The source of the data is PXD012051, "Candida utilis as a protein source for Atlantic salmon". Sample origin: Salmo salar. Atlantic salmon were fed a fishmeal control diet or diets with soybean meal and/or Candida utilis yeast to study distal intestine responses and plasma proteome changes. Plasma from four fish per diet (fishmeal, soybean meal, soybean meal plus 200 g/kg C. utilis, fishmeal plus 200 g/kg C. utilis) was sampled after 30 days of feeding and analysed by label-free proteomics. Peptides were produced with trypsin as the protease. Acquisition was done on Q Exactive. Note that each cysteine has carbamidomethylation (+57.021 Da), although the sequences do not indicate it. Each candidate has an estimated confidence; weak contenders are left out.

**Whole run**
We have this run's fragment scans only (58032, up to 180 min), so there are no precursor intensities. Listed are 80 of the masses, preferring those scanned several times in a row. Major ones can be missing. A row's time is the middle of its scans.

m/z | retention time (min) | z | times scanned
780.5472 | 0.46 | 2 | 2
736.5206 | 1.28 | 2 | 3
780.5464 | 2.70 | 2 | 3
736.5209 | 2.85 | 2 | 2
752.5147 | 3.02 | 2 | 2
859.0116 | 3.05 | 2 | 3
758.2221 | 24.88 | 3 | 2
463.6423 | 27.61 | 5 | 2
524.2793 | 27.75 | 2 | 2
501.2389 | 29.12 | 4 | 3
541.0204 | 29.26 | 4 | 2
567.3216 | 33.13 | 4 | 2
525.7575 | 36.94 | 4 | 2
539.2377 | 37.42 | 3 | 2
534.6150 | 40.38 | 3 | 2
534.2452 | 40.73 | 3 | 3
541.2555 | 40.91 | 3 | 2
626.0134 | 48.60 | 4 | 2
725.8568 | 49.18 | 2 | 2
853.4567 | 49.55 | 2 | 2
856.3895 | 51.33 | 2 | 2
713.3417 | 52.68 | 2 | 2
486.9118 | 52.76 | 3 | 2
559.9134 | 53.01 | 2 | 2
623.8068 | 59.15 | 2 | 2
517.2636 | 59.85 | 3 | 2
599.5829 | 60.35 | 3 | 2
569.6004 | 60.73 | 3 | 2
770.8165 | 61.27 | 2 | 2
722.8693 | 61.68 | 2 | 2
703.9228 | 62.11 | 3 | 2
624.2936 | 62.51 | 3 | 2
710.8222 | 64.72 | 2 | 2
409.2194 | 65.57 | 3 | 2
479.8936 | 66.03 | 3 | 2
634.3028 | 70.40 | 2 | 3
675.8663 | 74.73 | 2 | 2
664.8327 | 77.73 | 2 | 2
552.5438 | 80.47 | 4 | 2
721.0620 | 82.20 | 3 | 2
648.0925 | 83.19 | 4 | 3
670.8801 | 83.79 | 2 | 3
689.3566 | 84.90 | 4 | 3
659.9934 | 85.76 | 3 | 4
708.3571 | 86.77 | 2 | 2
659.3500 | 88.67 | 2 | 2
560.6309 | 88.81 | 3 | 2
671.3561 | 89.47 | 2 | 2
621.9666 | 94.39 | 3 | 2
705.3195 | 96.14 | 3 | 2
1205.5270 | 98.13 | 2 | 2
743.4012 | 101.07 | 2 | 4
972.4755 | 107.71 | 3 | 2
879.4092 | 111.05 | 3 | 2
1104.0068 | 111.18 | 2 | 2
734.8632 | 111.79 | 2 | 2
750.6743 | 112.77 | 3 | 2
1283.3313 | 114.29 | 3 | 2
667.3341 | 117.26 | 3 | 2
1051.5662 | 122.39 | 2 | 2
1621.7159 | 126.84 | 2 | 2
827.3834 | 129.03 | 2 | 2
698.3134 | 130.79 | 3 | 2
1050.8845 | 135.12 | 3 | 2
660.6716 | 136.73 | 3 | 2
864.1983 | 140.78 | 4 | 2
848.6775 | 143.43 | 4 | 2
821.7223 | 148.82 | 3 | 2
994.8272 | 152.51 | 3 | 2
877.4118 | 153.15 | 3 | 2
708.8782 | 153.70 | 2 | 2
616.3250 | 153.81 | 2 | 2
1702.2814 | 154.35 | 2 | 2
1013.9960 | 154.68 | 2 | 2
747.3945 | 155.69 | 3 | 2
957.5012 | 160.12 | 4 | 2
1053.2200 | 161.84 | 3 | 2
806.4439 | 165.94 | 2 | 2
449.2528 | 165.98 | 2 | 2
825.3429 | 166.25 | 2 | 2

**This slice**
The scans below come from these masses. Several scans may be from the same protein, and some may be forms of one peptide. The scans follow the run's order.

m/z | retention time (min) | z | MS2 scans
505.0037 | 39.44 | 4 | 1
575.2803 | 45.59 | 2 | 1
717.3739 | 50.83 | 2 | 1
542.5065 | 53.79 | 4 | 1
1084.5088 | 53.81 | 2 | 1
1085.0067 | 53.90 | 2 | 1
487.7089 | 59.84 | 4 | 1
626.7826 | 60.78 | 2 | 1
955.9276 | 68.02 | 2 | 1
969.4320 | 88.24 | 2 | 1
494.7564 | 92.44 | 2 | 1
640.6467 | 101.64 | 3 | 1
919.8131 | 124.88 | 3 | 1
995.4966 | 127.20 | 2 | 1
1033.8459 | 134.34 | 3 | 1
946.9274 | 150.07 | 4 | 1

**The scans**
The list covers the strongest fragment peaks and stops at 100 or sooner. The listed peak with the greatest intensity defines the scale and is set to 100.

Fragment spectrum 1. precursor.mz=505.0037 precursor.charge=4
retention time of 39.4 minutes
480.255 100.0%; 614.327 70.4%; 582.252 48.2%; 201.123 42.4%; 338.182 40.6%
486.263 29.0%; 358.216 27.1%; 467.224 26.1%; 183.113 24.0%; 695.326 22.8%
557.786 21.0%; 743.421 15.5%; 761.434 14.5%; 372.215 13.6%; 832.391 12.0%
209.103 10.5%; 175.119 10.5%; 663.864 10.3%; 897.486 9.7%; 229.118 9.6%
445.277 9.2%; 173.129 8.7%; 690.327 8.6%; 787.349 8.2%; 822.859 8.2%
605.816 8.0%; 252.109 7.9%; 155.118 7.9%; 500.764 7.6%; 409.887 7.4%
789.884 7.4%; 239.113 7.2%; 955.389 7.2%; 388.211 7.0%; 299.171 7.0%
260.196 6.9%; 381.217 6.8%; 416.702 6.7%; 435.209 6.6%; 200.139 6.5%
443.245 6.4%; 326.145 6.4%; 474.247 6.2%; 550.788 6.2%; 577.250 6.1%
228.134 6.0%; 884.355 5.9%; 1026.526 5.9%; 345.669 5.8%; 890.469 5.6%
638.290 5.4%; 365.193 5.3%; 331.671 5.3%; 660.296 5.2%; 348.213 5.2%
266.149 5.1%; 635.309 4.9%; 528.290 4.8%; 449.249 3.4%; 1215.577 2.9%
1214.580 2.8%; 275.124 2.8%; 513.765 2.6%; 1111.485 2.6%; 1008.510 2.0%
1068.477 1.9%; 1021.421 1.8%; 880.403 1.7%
Assignments: {"y2 +LK": 260.196, "y4 +NA": 445.277, "y6++ +HL": 348.213, "y8 +SD": 897.486, "y8++": 449.249, "y9 +E": 1026.526, "y9++": 513.765, "y11 +GM": 1214.580, "y14++ +HNL": 789.884, "y17+++ +STH": 635.309, "b2 +LS": 201.123, "b6": 690.327, "b6++": 345.669, "y9-H2O": 1008.510, "b2-H2O": 183.113, "a2": 173.129, "y11 isotope": 1215.577}
ID: LSTHHNLGMESDHLNALK (0.99)
Source protein: Transcobalamin-2 (TCO2, C0H8M3)

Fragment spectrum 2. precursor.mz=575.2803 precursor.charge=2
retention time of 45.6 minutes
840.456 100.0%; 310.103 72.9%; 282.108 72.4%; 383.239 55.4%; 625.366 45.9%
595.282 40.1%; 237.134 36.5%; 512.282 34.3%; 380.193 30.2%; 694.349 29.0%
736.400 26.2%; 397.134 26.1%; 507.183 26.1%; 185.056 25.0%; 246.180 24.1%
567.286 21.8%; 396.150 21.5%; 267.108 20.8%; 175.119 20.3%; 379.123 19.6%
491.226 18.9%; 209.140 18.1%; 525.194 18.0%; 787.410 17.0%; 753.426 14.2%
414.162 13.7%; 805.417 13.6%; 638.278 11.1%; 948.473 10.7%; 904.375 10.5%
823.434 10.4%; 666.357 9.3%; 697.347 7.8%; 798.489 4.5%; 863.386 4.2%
Assignments: {"y2 +VK": 246.180, "y3 +H": 383.239, "y4 +E": 512.282, "y5 +I": 625.366, "b5": 525.194, "b6 +I": 638.278, "b8 +EH": 904.375, "b5-H2O": 507.183, "internal IEH": 380.193}
ID: RGTEGIEHVK, carrying an aluminium ion in place of three protons (+23.958 Da) at an undetermined site (0.40)
Source protein: Transmembrane protein 234 isoform X1 (tmem234, A0A1S3SMK0), if the peptide is right

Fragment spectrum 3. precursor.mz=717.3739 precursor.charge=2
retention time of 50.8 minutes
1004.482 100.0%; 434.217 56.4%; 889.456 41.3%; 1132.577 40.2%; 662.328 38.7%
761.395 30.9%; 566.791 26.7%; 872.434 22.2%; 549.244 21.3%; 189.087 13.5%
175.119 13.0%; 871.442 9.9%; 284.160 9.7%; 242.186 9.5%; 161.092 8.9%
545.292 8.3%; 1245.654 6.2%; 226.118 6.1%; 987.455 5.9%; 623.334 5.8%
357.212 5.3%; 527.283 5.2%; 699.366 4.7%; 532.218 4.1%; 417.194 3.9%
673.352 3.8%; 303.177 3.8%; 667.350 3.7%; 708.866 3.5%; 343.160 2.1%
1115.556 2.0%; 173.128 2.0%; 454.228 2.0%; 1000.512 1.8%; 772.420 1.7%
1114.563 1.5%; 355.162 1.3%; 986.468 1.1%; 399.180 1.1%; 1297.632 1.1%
Assignments: {"y1 +R": 175.119, "y2 +Q": 303.177, "y3 +M": 434.217, "y4 +D": 549.244, "y5 +I": 662.328, "y6 +V": 761.395, "y7 +Q": 889.456, "y8 +D": 1004.482, "y9 +K": 1132.577, "y9++": 566.791, "y10 +I": 1245.654, "y10++": 623.334, "b2 +TS": 189.087, "b5 +IKD": 545.292, "b6 +Q": 673.352, "b7 +V": 772.420, "y3-NH3": 417.194, "y4-NH3": 532.218, "y7-H2O": 871.442, "y7-NH3": 872.434, "y8-H2O": 986.468, "y8-NH3": 987.455, "y9-NH3": 1115.556, "b3-H2O": 284.160, "b5-H2O": 527.283, "a2": 161.092, "precursor-NH3++": 708.866, "internal IK": 242.186, "internal DQV": 343.160, "internal IKD": 357.212}
ID: TSIKDQVIDMQR (0.99)
Source protein: Fibrinogen alpha chain (LOC106578169, A0A1S3N9Y0)

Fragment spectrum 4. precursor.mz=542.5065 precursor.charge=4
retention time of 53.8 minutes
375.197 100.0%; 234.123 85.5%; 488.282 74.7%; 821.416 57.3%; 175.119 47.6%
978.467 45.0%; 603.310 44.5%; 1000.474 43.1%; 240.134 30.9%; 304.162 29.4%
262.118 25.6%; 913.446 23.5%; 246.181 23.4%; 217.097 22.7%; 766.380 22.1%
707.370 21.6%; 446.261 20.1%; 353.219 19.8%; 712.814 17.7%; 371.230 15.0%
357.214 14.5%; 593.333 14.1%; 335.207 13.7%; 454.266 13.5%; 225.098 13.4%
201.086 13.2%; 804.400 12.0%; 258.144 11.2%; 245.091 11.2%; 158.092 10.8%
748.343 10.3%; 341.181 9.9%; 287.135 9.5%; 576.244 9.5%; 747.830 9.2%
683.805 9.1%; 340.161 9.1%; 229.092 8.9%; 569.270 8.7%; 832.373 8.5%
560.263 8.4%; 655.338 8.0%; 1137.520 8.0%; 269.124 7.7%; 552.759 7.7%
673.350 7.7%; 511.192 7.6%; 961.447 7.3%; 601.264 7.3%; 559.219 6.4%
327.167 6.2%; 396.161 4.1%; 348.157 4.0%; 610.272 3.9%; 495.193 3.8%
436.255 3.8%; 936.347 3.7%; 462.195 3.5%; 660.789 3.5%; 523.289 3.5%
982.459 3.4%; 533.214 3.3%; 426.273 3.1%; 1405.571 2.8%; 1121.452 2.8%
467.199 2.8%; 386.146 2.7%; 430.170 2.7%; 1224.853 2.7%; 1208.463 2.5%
Assignments: {"y1 +R": 175.119, "y2 +E": 304.162, "y3 +A": 375.197, "y4 +L": 488.282, "y5 +D": 603.310, "y6 +Y": 766.380, "y7 +F": 913.446, "y8 +S": 1000.474, "y9++ +H": 569.270, "y11++ +ND": 683.805, "y13++ +AG": 747.830, "b2 +EK": 258.144, "b3 +L": 371.230, "b6 +TSN": 673.350, "y1-NH3": 158.092, "y2-NH3": 287.135, "y8-H2O": 982.459, "y9-H2O++": 560.263, "b2-H2O": 240.134, "b3-H2O": 353.219, "b4-H2O": 454.266, "b6-H2O": 655.338, "internal AE": 201.086, "internal HS": 225.098}
ID: EKLTSNAGNDHSFYDLAER (0.99)
Source protein: Fibrinogen alpha chain (LOC106578169, A0A1S3N9Y0)
Probably co-isolated: NFNNFAEVK (2+, m/z 541.77): y2 246.181, b2 262.118, y4 446.261, y5 593.333, y6 707.370, y7 821.416

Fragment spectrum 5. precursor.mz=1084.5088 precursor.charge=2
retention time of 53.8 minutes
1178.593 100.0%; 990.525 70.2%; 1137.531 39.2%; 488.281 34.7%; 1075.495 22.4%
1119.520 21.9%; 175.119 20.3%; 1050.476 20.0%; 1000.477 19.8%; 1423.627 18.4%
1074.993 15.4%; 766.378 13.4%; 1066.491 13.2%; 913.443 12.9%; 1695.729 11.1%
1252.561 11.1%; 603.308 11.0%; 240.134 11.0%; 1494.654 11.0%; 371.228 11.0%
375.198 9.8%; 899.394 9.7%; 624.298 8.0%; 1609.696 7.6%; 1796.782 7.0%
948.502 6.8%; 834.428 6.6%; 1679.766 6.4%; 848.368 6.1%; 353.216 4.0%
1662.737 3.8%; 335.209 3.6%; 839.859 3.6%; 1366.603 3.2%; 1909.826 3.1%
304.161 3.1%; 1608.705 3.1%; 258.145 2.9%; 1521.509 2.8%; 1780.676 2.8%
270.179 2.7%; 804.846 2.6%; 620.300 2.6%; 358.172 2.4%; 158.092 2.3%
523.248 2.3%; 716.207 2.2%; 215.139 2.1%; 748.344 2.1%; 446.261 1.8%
Assignments: {"y1 +R": 175.119, "y2 +E": 304.161, "y3 +A": 375.198, "y4 +L": 488.281, "y5 +D": 603.308, "y6 +Y": 766.378, "y7 +F": 913.443, "y8 +S": 1000.477, "y9 +H": 1137.531, "y10 +D": 1252.561, "y11 +N": 1366.603, "y12 +G": 1423.627, "y13 +A": 1494.654, "y14 +N": 1608.705, "y14++": 804.846, "y15 +S": 1695.729, "y15++": 848.368, "y16 +T": 1796.782, "b2 +EK": 258.145, "b3 +L": 371.228, "y1-NH3": 158.092, "y3-NH3": 358.172, "y9-H2O": 1119.520, "y15-NH3++": 839.859, "b2-H2O": 240.134, "b3-H2O": 353.216, "precursor-H2O++": 1074.993, "precursor-NH3++": 1075.495, "internal LT": 215.139, "y14 isotope": 1609.696}
ID: EKLTSNAGNDHSFYDLAER picked at isotope +1 (0.99)
Source protein: Fibrinogen alpha chain (LOC106578169, A0A1S3N9Y0)

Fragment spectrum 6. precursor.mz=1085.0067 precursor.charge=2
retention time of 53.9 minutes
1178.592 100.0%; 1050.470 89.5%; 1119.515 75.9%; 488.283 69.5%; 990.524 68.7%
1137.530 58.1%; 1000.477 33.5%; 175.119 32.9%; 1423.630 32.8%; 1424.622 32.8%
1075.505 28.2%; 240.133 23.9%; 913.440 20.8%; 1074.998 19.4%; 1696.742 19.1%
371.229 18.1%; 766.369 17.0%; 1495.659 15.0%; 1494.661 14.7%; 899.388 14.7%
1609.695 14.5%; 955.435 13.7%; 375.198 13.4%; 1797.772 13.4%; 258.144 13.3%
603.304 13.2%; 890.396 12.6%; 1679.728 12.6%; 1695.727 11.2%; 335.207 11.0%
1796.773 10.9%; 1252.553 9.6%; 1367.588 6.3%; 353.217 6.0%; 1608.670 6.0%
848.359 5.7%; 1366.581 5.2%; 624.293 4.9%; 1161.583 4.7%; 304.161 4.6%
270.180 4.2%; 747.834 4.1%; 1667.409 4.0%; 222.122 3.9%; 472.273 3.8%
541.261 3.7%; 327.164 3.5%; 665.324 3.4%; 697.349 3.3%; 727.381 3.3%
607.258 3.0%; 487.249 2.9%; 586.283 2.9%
Assignments: {"y1 +R": 175.119, "y2 +E": 304.161, "y3 +A": 375.198, "y4 +L": 488.283, "y5 +D": 603.304, "y6 +Y": 766.369, "y7 +F": 913.440, "y8 +S": 1000.477, "y9 +H": 1137.530, "y10 +D": 1252.553, "y11 +N": 1366.581, "y12 +G": 1423.630, "y13 +A": 1494.661, "y13++": 747.834, "y15 +SN": 1695.727, "y15++": 848.359, "y16 +T": 1796.773, "y17++ +L": 955.435, "b2 +EK": 258.144, "b3 +L": 371.229, "b4 +T": 472.273, "b15": 1679.728, "y5-NH3": 586.283, "y9-H2O": 1119.515, "b2-H2O": 240.133, "b3-H2O": 353.217, "precursor-H2O++": 1074.998, "precursor-NH3++": 1075.505, "y11 isotope": 1367.588, "y12 isotope": 1424.622, "y13 isotope": 1495.659, "y15 isotope": 1696.742, "y16 isotope": 1797.772}
ID: EKLTSNAGNDHSFYDLAER picked at isotope +2 (0.99)
Source protein: Fibrinogen alpha chain (LOC106578169, A0A1S3N9Y0)

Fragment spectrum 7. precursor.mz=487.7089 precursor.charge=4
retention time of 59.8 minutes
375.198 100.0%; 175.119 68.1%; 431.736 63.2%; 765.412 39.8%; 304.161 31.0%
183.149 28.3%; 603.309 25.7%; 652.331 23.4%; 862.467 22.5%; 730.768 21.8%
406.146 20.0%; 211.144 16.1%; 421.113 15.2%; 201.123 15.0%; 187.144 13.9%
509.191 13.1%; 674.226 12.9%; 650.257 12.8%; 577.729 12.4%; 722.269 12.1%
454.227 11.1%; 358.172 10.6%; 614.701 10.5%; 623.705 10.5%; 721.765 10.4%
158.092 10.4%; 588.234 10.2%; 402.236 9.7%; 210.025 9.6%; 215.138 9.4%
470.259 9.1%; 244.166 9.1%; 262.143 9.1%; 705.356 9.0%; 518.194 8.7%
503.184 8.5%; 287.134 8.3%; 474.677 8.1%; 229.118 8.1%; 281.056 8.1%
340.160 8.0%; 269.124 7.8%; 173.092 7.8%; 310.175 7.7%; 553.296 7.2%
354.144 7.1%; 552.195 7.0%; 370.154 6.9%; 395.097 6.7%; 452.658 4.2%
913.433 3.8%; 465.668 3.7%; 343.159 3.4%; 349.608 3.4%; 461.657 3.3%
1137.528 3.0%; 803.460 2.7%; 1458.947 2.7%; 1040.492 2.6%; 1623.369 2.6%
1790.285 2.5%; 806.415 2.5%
Compared with scan 4, the neutral mass is about 219.19 Da lighter. The peaks in common include that scan's y1, y2, y3, y5 and y7.
Assignments: {"y1 +R": 175.119, "y2 +E": 304.161, "y3 +A": 375.198, "y5 +DL": 603.309, "y7 +FY": 913.433, "y9 +HS": 1137.528, "b2 +LT": 215.138, "b9++": 474.677, "b10++ +S": 518.194, "b13++ +FYD": 730.768, "y1-NH3": 158.092, "y2-NH3": 287.134, "y3-NH3": 358.172, "b9-H2O++": 465.668, "b10-H2O++": 509.191, "b13-H2O++": 721.765, "a2": 187.144, "internal DL-CO": 201.123, "internal DL": 229.118, "b13-H2O++ isotope": 722.269}
ID: LTSNAGNDHSFYDLAER with a calcium ion in place of two protons (+37.947 Da); the site is not settled (0.90)
Source protein: Fibrinogen alpha chain (LOC106578169, A0A1S3N9Y0)

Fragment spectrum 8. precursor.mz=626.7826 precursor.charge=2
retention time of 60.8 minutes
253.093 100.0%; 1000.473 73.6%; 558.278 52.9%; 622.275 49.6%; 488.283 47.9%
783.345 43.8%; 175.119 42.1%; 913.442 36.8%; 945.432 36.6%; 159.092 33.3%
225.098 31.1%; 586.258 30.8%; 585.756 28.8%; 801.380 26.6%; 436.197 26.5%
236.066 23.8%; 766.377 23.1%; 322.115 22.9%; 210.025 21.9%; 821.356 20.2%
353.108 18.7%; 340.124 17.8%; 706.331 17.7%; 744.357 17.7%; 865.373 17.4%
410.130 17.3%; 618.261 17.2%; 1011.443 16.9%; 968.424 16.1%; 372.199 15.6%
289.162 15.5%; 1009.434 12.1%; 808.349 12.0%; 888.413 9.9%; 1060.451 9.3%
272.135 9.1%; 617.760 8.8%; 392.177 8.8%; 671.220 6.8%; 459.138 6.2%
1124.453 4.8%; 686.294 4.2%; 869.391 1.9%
Relative to scan 4, this peptide measures about 914.45 Da lighter. Shared peaks include scan 4's y1, y4, y6, y7 and y8.
Assignments: {"y1 +R": 175.119, "y4 +LAE": 488.283, "y6 +YD": 766.377, "y7 +F": 913.442, "y8 +S": 1000.473, "b2 +DH": 253.093, "b3 +S": 340.124, "b3-H2O": 322.115, "a2": 225.098}
ID: DHSFYDLAER (0.99)
Source protein: Fibrinogen alpha chain (LOC106578169, A0A1S3N9Y0)

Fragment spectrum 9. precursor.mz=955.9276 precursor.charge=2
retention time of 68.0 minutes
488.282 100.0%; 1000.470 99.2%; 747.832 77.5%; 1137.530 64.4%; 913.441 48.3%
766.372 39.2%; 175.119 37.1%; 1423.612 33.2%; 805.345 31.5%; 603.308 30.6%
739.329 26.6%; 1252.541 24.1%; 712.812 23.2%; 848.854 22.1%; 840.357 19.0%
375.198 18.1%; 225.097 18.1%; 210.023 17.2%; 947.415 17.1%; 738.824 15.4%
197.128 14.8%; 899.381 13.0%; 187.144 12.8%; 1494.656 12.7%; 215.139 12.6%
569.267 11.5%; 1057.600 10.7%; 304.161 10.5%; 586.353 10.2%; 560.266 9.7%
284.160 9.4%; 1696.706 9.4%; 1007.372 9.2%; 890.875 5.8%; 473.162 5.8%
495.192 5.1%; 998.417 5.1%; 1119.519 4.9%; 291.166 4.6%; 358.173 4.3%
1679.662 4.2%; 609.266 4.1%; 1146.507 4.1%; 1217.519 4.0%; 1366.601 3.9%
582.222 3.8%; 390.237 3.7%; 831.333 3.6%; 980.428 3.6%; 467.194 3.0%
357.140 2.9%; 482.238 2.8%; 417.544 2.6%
Against scan 7, this peptide measures about 36.97 Da lighter. Shared peaks include that scan's b2, y1, y2, y3, y5, y7 and y9.
Assignments: {"y1 +R": 175.119, "y2 +E": 304.161, "y3 +A": 375.198, "y4 +L": 488.282, "y5 +D": 603.308, "y6 +Y": 766.372, "y7 +F": 913.441, "y8 +S": 1000.470, "y9 +H": 1137.530, "y9++": 569.267, "y11 +ND": 1366.601, "y12 +G": 1423.612, "y13 +A": 1494.656, "y13++": 747.832, "y14++ +N[Deamidated]": 805.345, "y15 +S": 1696.706, "y15++": 848.854, "y16++ +T": 899.381, "b2 +LT": 215.139, "b10": 998.417, "y3-NH3": 358.173, "y9-H2O": 1119.519, "y9-H2O++": 560.266, "y13-H2O++": 738.824, "y16-NH3++": 890.875, "b2-H2O": 197.128, "b3-H2O": 284.160, "a2": 187.144, "precursor-NH3++": 947.415, "internal HS": 225.097, "y13-H2O++ isotope": 739.329}
ID: LTSN[Deamidated]AGNDHSFYDLAER (0.99)
Source protein: Fibrinogen alpha chain (LOC106578169, A0A1S3N9Y0)

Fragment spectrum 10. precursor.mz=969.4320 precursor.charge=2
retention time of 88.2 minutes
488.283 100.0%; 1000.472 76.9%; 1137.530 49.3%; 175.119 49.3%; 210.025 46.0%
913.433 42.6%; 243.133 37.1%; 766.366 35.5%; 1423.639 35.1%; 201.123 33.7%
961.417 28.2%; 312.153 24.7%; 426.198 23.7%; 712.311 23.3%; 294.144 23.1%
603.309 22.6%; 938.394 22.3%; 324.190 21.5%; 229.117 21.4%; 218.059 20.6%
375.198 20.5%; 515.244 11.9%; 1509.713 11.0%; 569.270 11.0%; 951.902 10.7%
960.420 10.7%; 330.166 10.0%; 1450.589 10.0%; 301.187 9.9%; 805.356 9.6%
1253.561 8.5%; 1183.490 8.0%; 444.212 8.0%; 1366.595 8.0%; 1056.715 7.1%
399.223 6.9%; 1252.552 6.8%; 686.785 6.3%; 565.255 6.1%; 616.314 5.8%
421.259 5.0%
Compared with scan 7, the neutral mass is about 9.96 Da lighter. Recurring here: scan 7's y1, y3, y5, y7 and y9.
Assignments: {"y1 +R": 175.119, "y3 +AE": 375.198, "y4 +L": 488.283, "y5 +D": 603.309, "y6 +Y": 766.366, "y7 +F": 913.433, "y8 +S": 1000.472, "y9 +H": 1137.530, "y9++": 569.270, "y10 +D": 1252.552, "y11 +N": 1366.595, "y12 +G": 1423.639, "y12++": 712.311, "b2 +[Formyl]-LT": 243.133, "b3 +S": 330.166, "b4 +N": 444.212, "b5 +A": 515.244, "b9": 938.394, "b13": 1450.589, "b3-H2O": 312.153, "b4-H2O": 426.198, "precursor-H2O++": 960.420, "internal DL-CO": 201.123, "internal DL": 229.117, "y10 isotope": 1253.561}
ID: [Formyl]-LTSNAGNDHSFYDLAER (0.85)
Source protein: Fibrinogen alpha chain (LOC106578169, A0A1S3N9Y0)

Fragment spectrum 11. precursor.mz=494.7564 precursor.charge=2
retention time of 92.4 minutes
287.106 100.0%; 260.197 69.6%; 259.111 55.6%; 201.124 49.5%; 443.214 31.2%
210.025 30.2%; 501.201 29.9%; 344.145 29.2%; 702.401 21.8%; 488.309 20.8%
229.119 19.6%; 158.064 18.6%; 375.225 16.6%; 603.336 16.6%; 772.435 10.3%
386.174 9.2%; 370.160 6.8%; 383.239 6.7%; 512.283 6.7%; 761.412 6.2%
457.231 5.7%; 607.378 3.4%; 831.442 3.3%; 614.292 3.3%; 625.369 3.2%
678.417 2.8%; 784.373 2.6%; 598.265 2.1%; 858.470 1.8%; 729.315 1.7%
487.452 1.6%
Assignments: {"y2 +IK": 260.197, "y3 +D": 375.225, "y4 +I": 488.309, "y5 +D": 603.336, "y6 +V": 702.401, "y7 +E": 831.442, "b1 +[Delta:H(2)C(2)]-M": 158.064, "b2 +E": 287.106, "b3 +V": 386.174, "b4 +D": 501.201, "b5 +I": 614.292, "b6 +D": 729.315, "a2": 259.111, "internal EV-CO": 201.124, "internal EV": 229.119, "internal EVD": 344.145, "internal VDID": 443.214, "internal EVDI": 457.231}
ID: [Delta:H(2)C(2)]-MEVDIDIK (0.90)
Source protein: Fibrinogen alpha chain (LOC106578169, A0A1S3N9Y0)

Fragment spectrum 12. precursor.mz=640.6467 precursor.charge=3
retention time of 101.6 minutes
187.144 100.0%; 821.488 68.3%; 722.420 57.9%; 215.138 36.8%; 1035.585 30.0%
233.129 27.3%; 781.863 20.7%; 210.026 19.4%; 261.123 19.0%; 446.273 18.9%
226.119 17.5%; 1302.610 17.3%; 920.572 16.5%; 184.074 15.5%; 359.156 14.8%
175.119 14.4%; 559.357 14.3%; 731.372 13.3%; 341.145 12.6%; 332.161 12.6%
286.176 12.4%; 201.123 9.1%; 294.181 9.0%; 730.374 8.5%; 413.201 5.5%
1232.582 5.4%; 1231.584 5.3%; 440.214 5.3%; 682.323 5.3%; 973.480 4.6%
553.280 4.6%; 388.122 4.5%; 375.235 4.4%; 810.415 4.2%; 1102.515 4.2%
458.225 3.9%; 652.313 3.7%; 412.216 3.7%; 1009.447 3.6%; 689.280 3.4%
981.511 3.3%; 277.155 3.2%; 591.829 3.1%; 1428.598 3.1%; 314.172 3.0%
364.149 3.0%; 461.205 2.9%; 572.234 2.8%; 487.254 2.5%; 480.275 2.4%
Assignments: -
ID: none found

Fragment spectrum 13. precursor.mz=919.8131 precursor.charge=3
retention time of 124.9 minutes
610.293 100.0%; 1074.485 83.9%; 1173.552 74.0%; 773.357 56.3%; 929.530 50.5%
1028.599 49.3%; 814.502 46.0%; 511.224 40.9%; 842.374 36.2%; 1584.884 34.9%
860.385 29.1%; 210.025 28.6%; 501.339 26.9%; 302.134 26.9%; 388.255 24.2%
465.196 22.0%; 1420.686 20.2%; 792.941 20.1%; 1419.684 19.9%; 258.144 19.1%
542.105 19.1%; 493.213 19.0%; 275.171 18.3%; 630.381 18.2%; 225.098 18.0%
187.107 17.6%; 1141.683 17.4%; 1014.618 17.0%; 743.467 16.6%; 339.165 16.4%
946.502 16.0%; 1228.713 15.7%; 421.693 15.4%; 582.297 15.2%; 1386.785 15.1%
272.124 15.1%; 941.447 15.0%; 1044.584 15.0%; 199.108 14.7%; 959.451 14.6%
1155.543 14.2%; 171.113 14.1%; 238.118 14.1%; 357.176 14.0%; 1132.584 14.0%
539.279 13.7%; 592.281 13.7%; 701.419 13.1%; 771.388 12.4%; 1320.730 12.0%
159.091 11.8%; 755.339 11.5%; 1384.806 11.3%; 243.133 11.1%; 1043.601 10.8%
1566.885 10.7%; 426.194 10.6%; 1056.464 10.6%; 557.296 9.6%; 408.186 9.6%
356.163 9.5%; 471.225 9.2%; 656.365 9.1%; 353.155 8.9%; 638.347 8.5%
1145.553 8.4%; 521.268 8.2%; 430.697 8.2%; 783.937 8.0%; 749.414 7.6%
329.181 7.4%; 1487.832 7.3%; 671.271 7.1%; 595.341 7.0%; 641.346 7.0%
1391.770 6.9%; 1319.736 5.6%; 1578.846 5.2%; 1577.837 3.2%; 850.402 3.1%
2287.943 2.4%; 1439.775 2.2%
Assignments: {"y2 +QK": 275.171, "y3 +L": 388.255, "y4 +L": 501.339, "y5 +E": 630.381, "y6 +L": 743.467, "y7 +A": 814.502, "y8 +D": 929.530, "y9 +V": 1028.599, "y10 +L": 1141.683, "y11 +S": 1228.713, "y13 +GT": 1386.785, "y14 +T": 1487.832, "y15 +P": 1584.884, "y15++": 792.941, "b2 +SH": 225.098, "b4 +GA": 353.155, "b6 +SA": 511.224, "b7 +V": 610.293, "b8 +Y": 773.357, "b9 +S": 860.385, "b9++": 430.697, "b10 +V": 959.451, "b11 +D": 1074.485, "b12 +V": 1173.552, "y2-NH3": 258.144, "y15-H2O": 1566.885, "y15-H2O++": 783.937, "b6-H2O": 493.213, "b7-H2O": 592.281, "b8-H2O": 755.339, "b9-H2O": 842.374, "b9-H2O++": 421.693, "b10-H2O": 941.447, "b10-H2O++": 471.225, "b11-H2O": 1056.464, "b12-H2O": 1155.543, "a7": 582.297, "a12": 1145.553, "internal AV": 171.113, "internal SV": 187.107, "internal PT": 199.108, "internal LE": 243.133, "internal SVD": 302.134, "internal ASAV": 329.181, "internal PTGT": 357.176, "internal YSVD": 465.196, "internal PTGTSL": 557.296}
ID: SHGASAVYSVDVPTGTSLVDALELLQK (0.99)
Source protein: Transcobalamin-2 (TCO2, C0H8M3)

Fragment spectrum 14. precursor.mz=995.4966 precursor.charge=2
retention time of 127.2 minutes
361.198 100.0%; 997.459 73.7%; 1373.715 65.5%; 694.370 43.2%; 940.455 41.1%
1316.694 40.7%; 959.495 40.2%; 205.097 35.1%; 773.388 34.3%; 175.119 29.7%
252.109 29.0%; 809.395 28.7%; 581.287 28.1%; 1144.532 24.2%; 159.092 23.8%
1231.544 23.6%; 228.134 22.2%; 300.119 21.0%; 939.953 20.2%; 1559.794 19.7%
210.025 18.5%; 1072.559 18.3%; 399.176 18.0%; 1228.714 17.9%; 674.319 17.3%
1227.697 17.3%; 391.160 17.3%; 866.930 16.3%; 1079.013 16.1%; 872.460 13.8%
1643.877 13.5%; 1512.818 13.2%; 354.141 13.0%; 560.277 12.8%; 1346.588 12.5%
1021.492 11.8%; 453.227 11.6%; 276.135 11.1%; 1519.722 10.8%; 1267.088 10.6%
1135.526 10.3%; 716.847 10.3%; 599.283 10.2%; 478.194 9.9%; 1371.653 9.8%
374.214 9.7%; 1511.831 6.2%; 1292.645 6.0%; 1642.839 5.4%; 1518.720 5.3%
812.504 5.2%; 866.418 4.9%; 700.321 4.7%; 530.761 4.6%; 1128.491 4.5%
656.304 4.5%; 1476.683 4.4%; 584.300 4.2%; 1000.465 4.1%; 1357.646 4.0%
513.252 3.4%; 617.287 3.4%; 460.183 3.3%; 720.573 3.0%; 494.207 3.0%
Assignments: {"y1 +R": 175.119, "y3 +QA": 374.214, "y5 +GE": 560.277, "y7 +VN": 773.388, "y8 +V": 872.460, "y9 +S": 959.495, "y10 +L": 1072.559, "y13 +GPF": 1373.715, "y14 +W": 1559.794, "b5": 617.287, "b6 +G": 674.319, "b12": 1316.694, "b3-H2O": 300.119, "b5-H2O": 599.283, "b6-H2O": 656.304, "imm(W)": 159.092}
ID: ETSLWGPFLSVVNGEQAR (0.90)
Source protein: Transcobalamin-2 (TCO2, C0H8M3)

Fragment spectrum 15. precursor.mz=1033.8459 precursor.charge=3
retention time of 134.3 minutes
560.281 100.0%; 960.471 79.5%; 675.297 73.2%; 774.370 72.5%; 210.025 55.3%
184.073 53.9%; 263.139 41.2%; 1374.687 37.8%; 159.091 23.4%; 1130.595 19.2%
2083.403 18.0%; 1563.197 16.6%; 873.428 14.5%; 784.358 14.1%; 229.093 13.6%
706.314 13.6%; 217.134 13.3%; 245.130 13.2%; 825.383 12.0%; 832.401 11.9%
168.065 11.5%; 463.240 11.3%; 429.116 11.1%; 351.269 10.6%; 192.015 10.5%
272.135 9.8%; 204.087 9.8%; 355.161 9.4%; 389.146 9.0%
Assignments: {"y5": 560.281, "y6 +N[Deamidated]": 675.297, "y7 +V": 774.370, "y8 +V": 873.428, "y9 +S": 960.471, "y13": 1374.687, "b2 +NN": 229.093, "y5-NH3++": 272.135, "imm(W)": 159.091}
ID: NNIDFTFEKETSLWGPFLSVVN[Deamidated]GEQAR (0.90)
Source protein: Transcobalamin-2 (TCO2, C0H8M3)

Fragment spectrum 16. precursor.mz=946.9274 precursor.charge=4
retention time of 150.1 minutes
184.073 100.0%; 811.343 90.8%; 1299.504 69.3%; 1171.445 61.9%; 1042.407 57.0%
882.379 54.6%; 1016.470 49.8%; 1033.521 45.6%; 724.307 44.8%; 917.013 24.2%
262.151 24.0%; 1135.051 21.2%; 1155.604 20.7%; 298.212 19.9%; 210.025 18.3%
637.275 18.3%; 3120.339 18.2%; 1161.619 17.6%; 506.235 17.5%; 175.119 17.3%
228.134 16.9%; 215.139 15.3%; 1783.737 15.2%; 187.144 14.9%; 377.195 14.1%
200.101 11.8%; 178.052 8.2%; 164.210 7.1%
Assignments: {"y1 +R": 175.119, "y3 +AM": 377.195, "y4 +E": 506.235, "y5 +M": 637.275, "y6 +S": 724.307, "y7 +S": 811.343, "y8 +A": 882.379, "y9 +C": 1042.407, "y10 +E": 1171.445, "y11 +Q": 1299.504, "internal QA": 200.101, "internal VQ": 228.134, "internal ALL": 298.212}
ID: ADGHMGNEFSTGLAVQALLAMGSQVQECASSMEAMR (0.90)
Source protein: Transcobalamin-2 (TCO2, C0H8M3)

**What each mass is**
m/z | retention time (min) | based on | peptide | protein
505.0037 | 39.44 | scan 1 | LSTHHNLGMESDHLNALK | TCO2
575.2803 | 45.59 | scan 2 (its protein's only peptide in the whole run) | RGTEGIEHVK with an aluminium ion in place of three protons (+23.958 Da) (unlocalised) (only a guess) | tmem234, if the peptide is right (rests on one peptide)
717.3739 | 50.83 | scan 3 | TSIKDQVIDMQR | Fibrinogen alpha chain (A0A1S3N9Y0)
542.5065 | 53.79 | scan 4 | EKLTSNAGNDHSFYDLAER | Fibrinogen alpha chain (A0A1S3N9Y0)
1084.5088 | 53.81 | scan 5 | EKLTSNAGNDHSFYDLAER picked at isotope +1 | Fibrinogen alpha chain (A0A1S3N9Y0)
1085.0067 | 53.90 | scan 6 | EKLTSNAGNDHSFYDLAER picked at isotope +2 | Fibrinogen alpha chain (A0A1S3N9Y0)
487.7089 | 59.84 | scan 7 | LTSNAGNDHSFYDLAER with a calcium ion in place of two protons (+37.947 Da); the site is not settled | Fibrinogen alpha chain (A0A1S3N9Y0)
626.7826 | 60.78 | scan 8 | DHSFYDLAER | Fibrinogen alpha chain (A0A1S3N9Y0)
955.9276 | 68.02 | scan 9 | LTSN[Deamidated]AGNDHSFYDLAER | Fibrinogen alpha chain (A0A1S3N9Y0)
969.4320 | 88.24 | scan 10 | [Formyl]-LTSNAGNDHSFYDLAER | Fibrinogen alpha chain (A0A1S3N9Y0)
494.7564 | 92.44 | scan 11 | [Delta:H(2)C(2)]-MEVDIDIK | Fibrinogen alpha chain (A0A1S3N9Y0)
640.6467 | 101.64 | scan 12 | unknown | -
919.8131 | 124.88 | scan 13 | SHGASAVYSVDVPTGTSLVDALELLQK | TCO2
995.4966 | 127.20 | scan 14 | ETSLWGPFLSVVNGEQAR | TCO2
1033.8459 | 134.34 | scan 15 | NNIDFTFEKETSLWGPFLSVVN[Deamidated]GEQAR | TCO2
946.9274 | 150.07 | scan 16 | ADGHMGNEFSTGLAVQALLAMGSQVQECASSMEAMR | TCO2

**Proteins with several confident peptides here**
- Scans 1, 13, 14, 15 and 16: 5 peptides of Transcobalamin-2 (TCO2, C0H8M3). These scans cover residues 58-75, 233-268 and 335-388 of its 426 residues.
- Scans 3, 4, 5, 6, 7, 8, 9, 10 and 11: 5 peptides of Fibrinogen alpha chain (LOC106578169, A0A1S3N9Y0). These scans cover residues 112-130 and 154-173 of its 503 residues.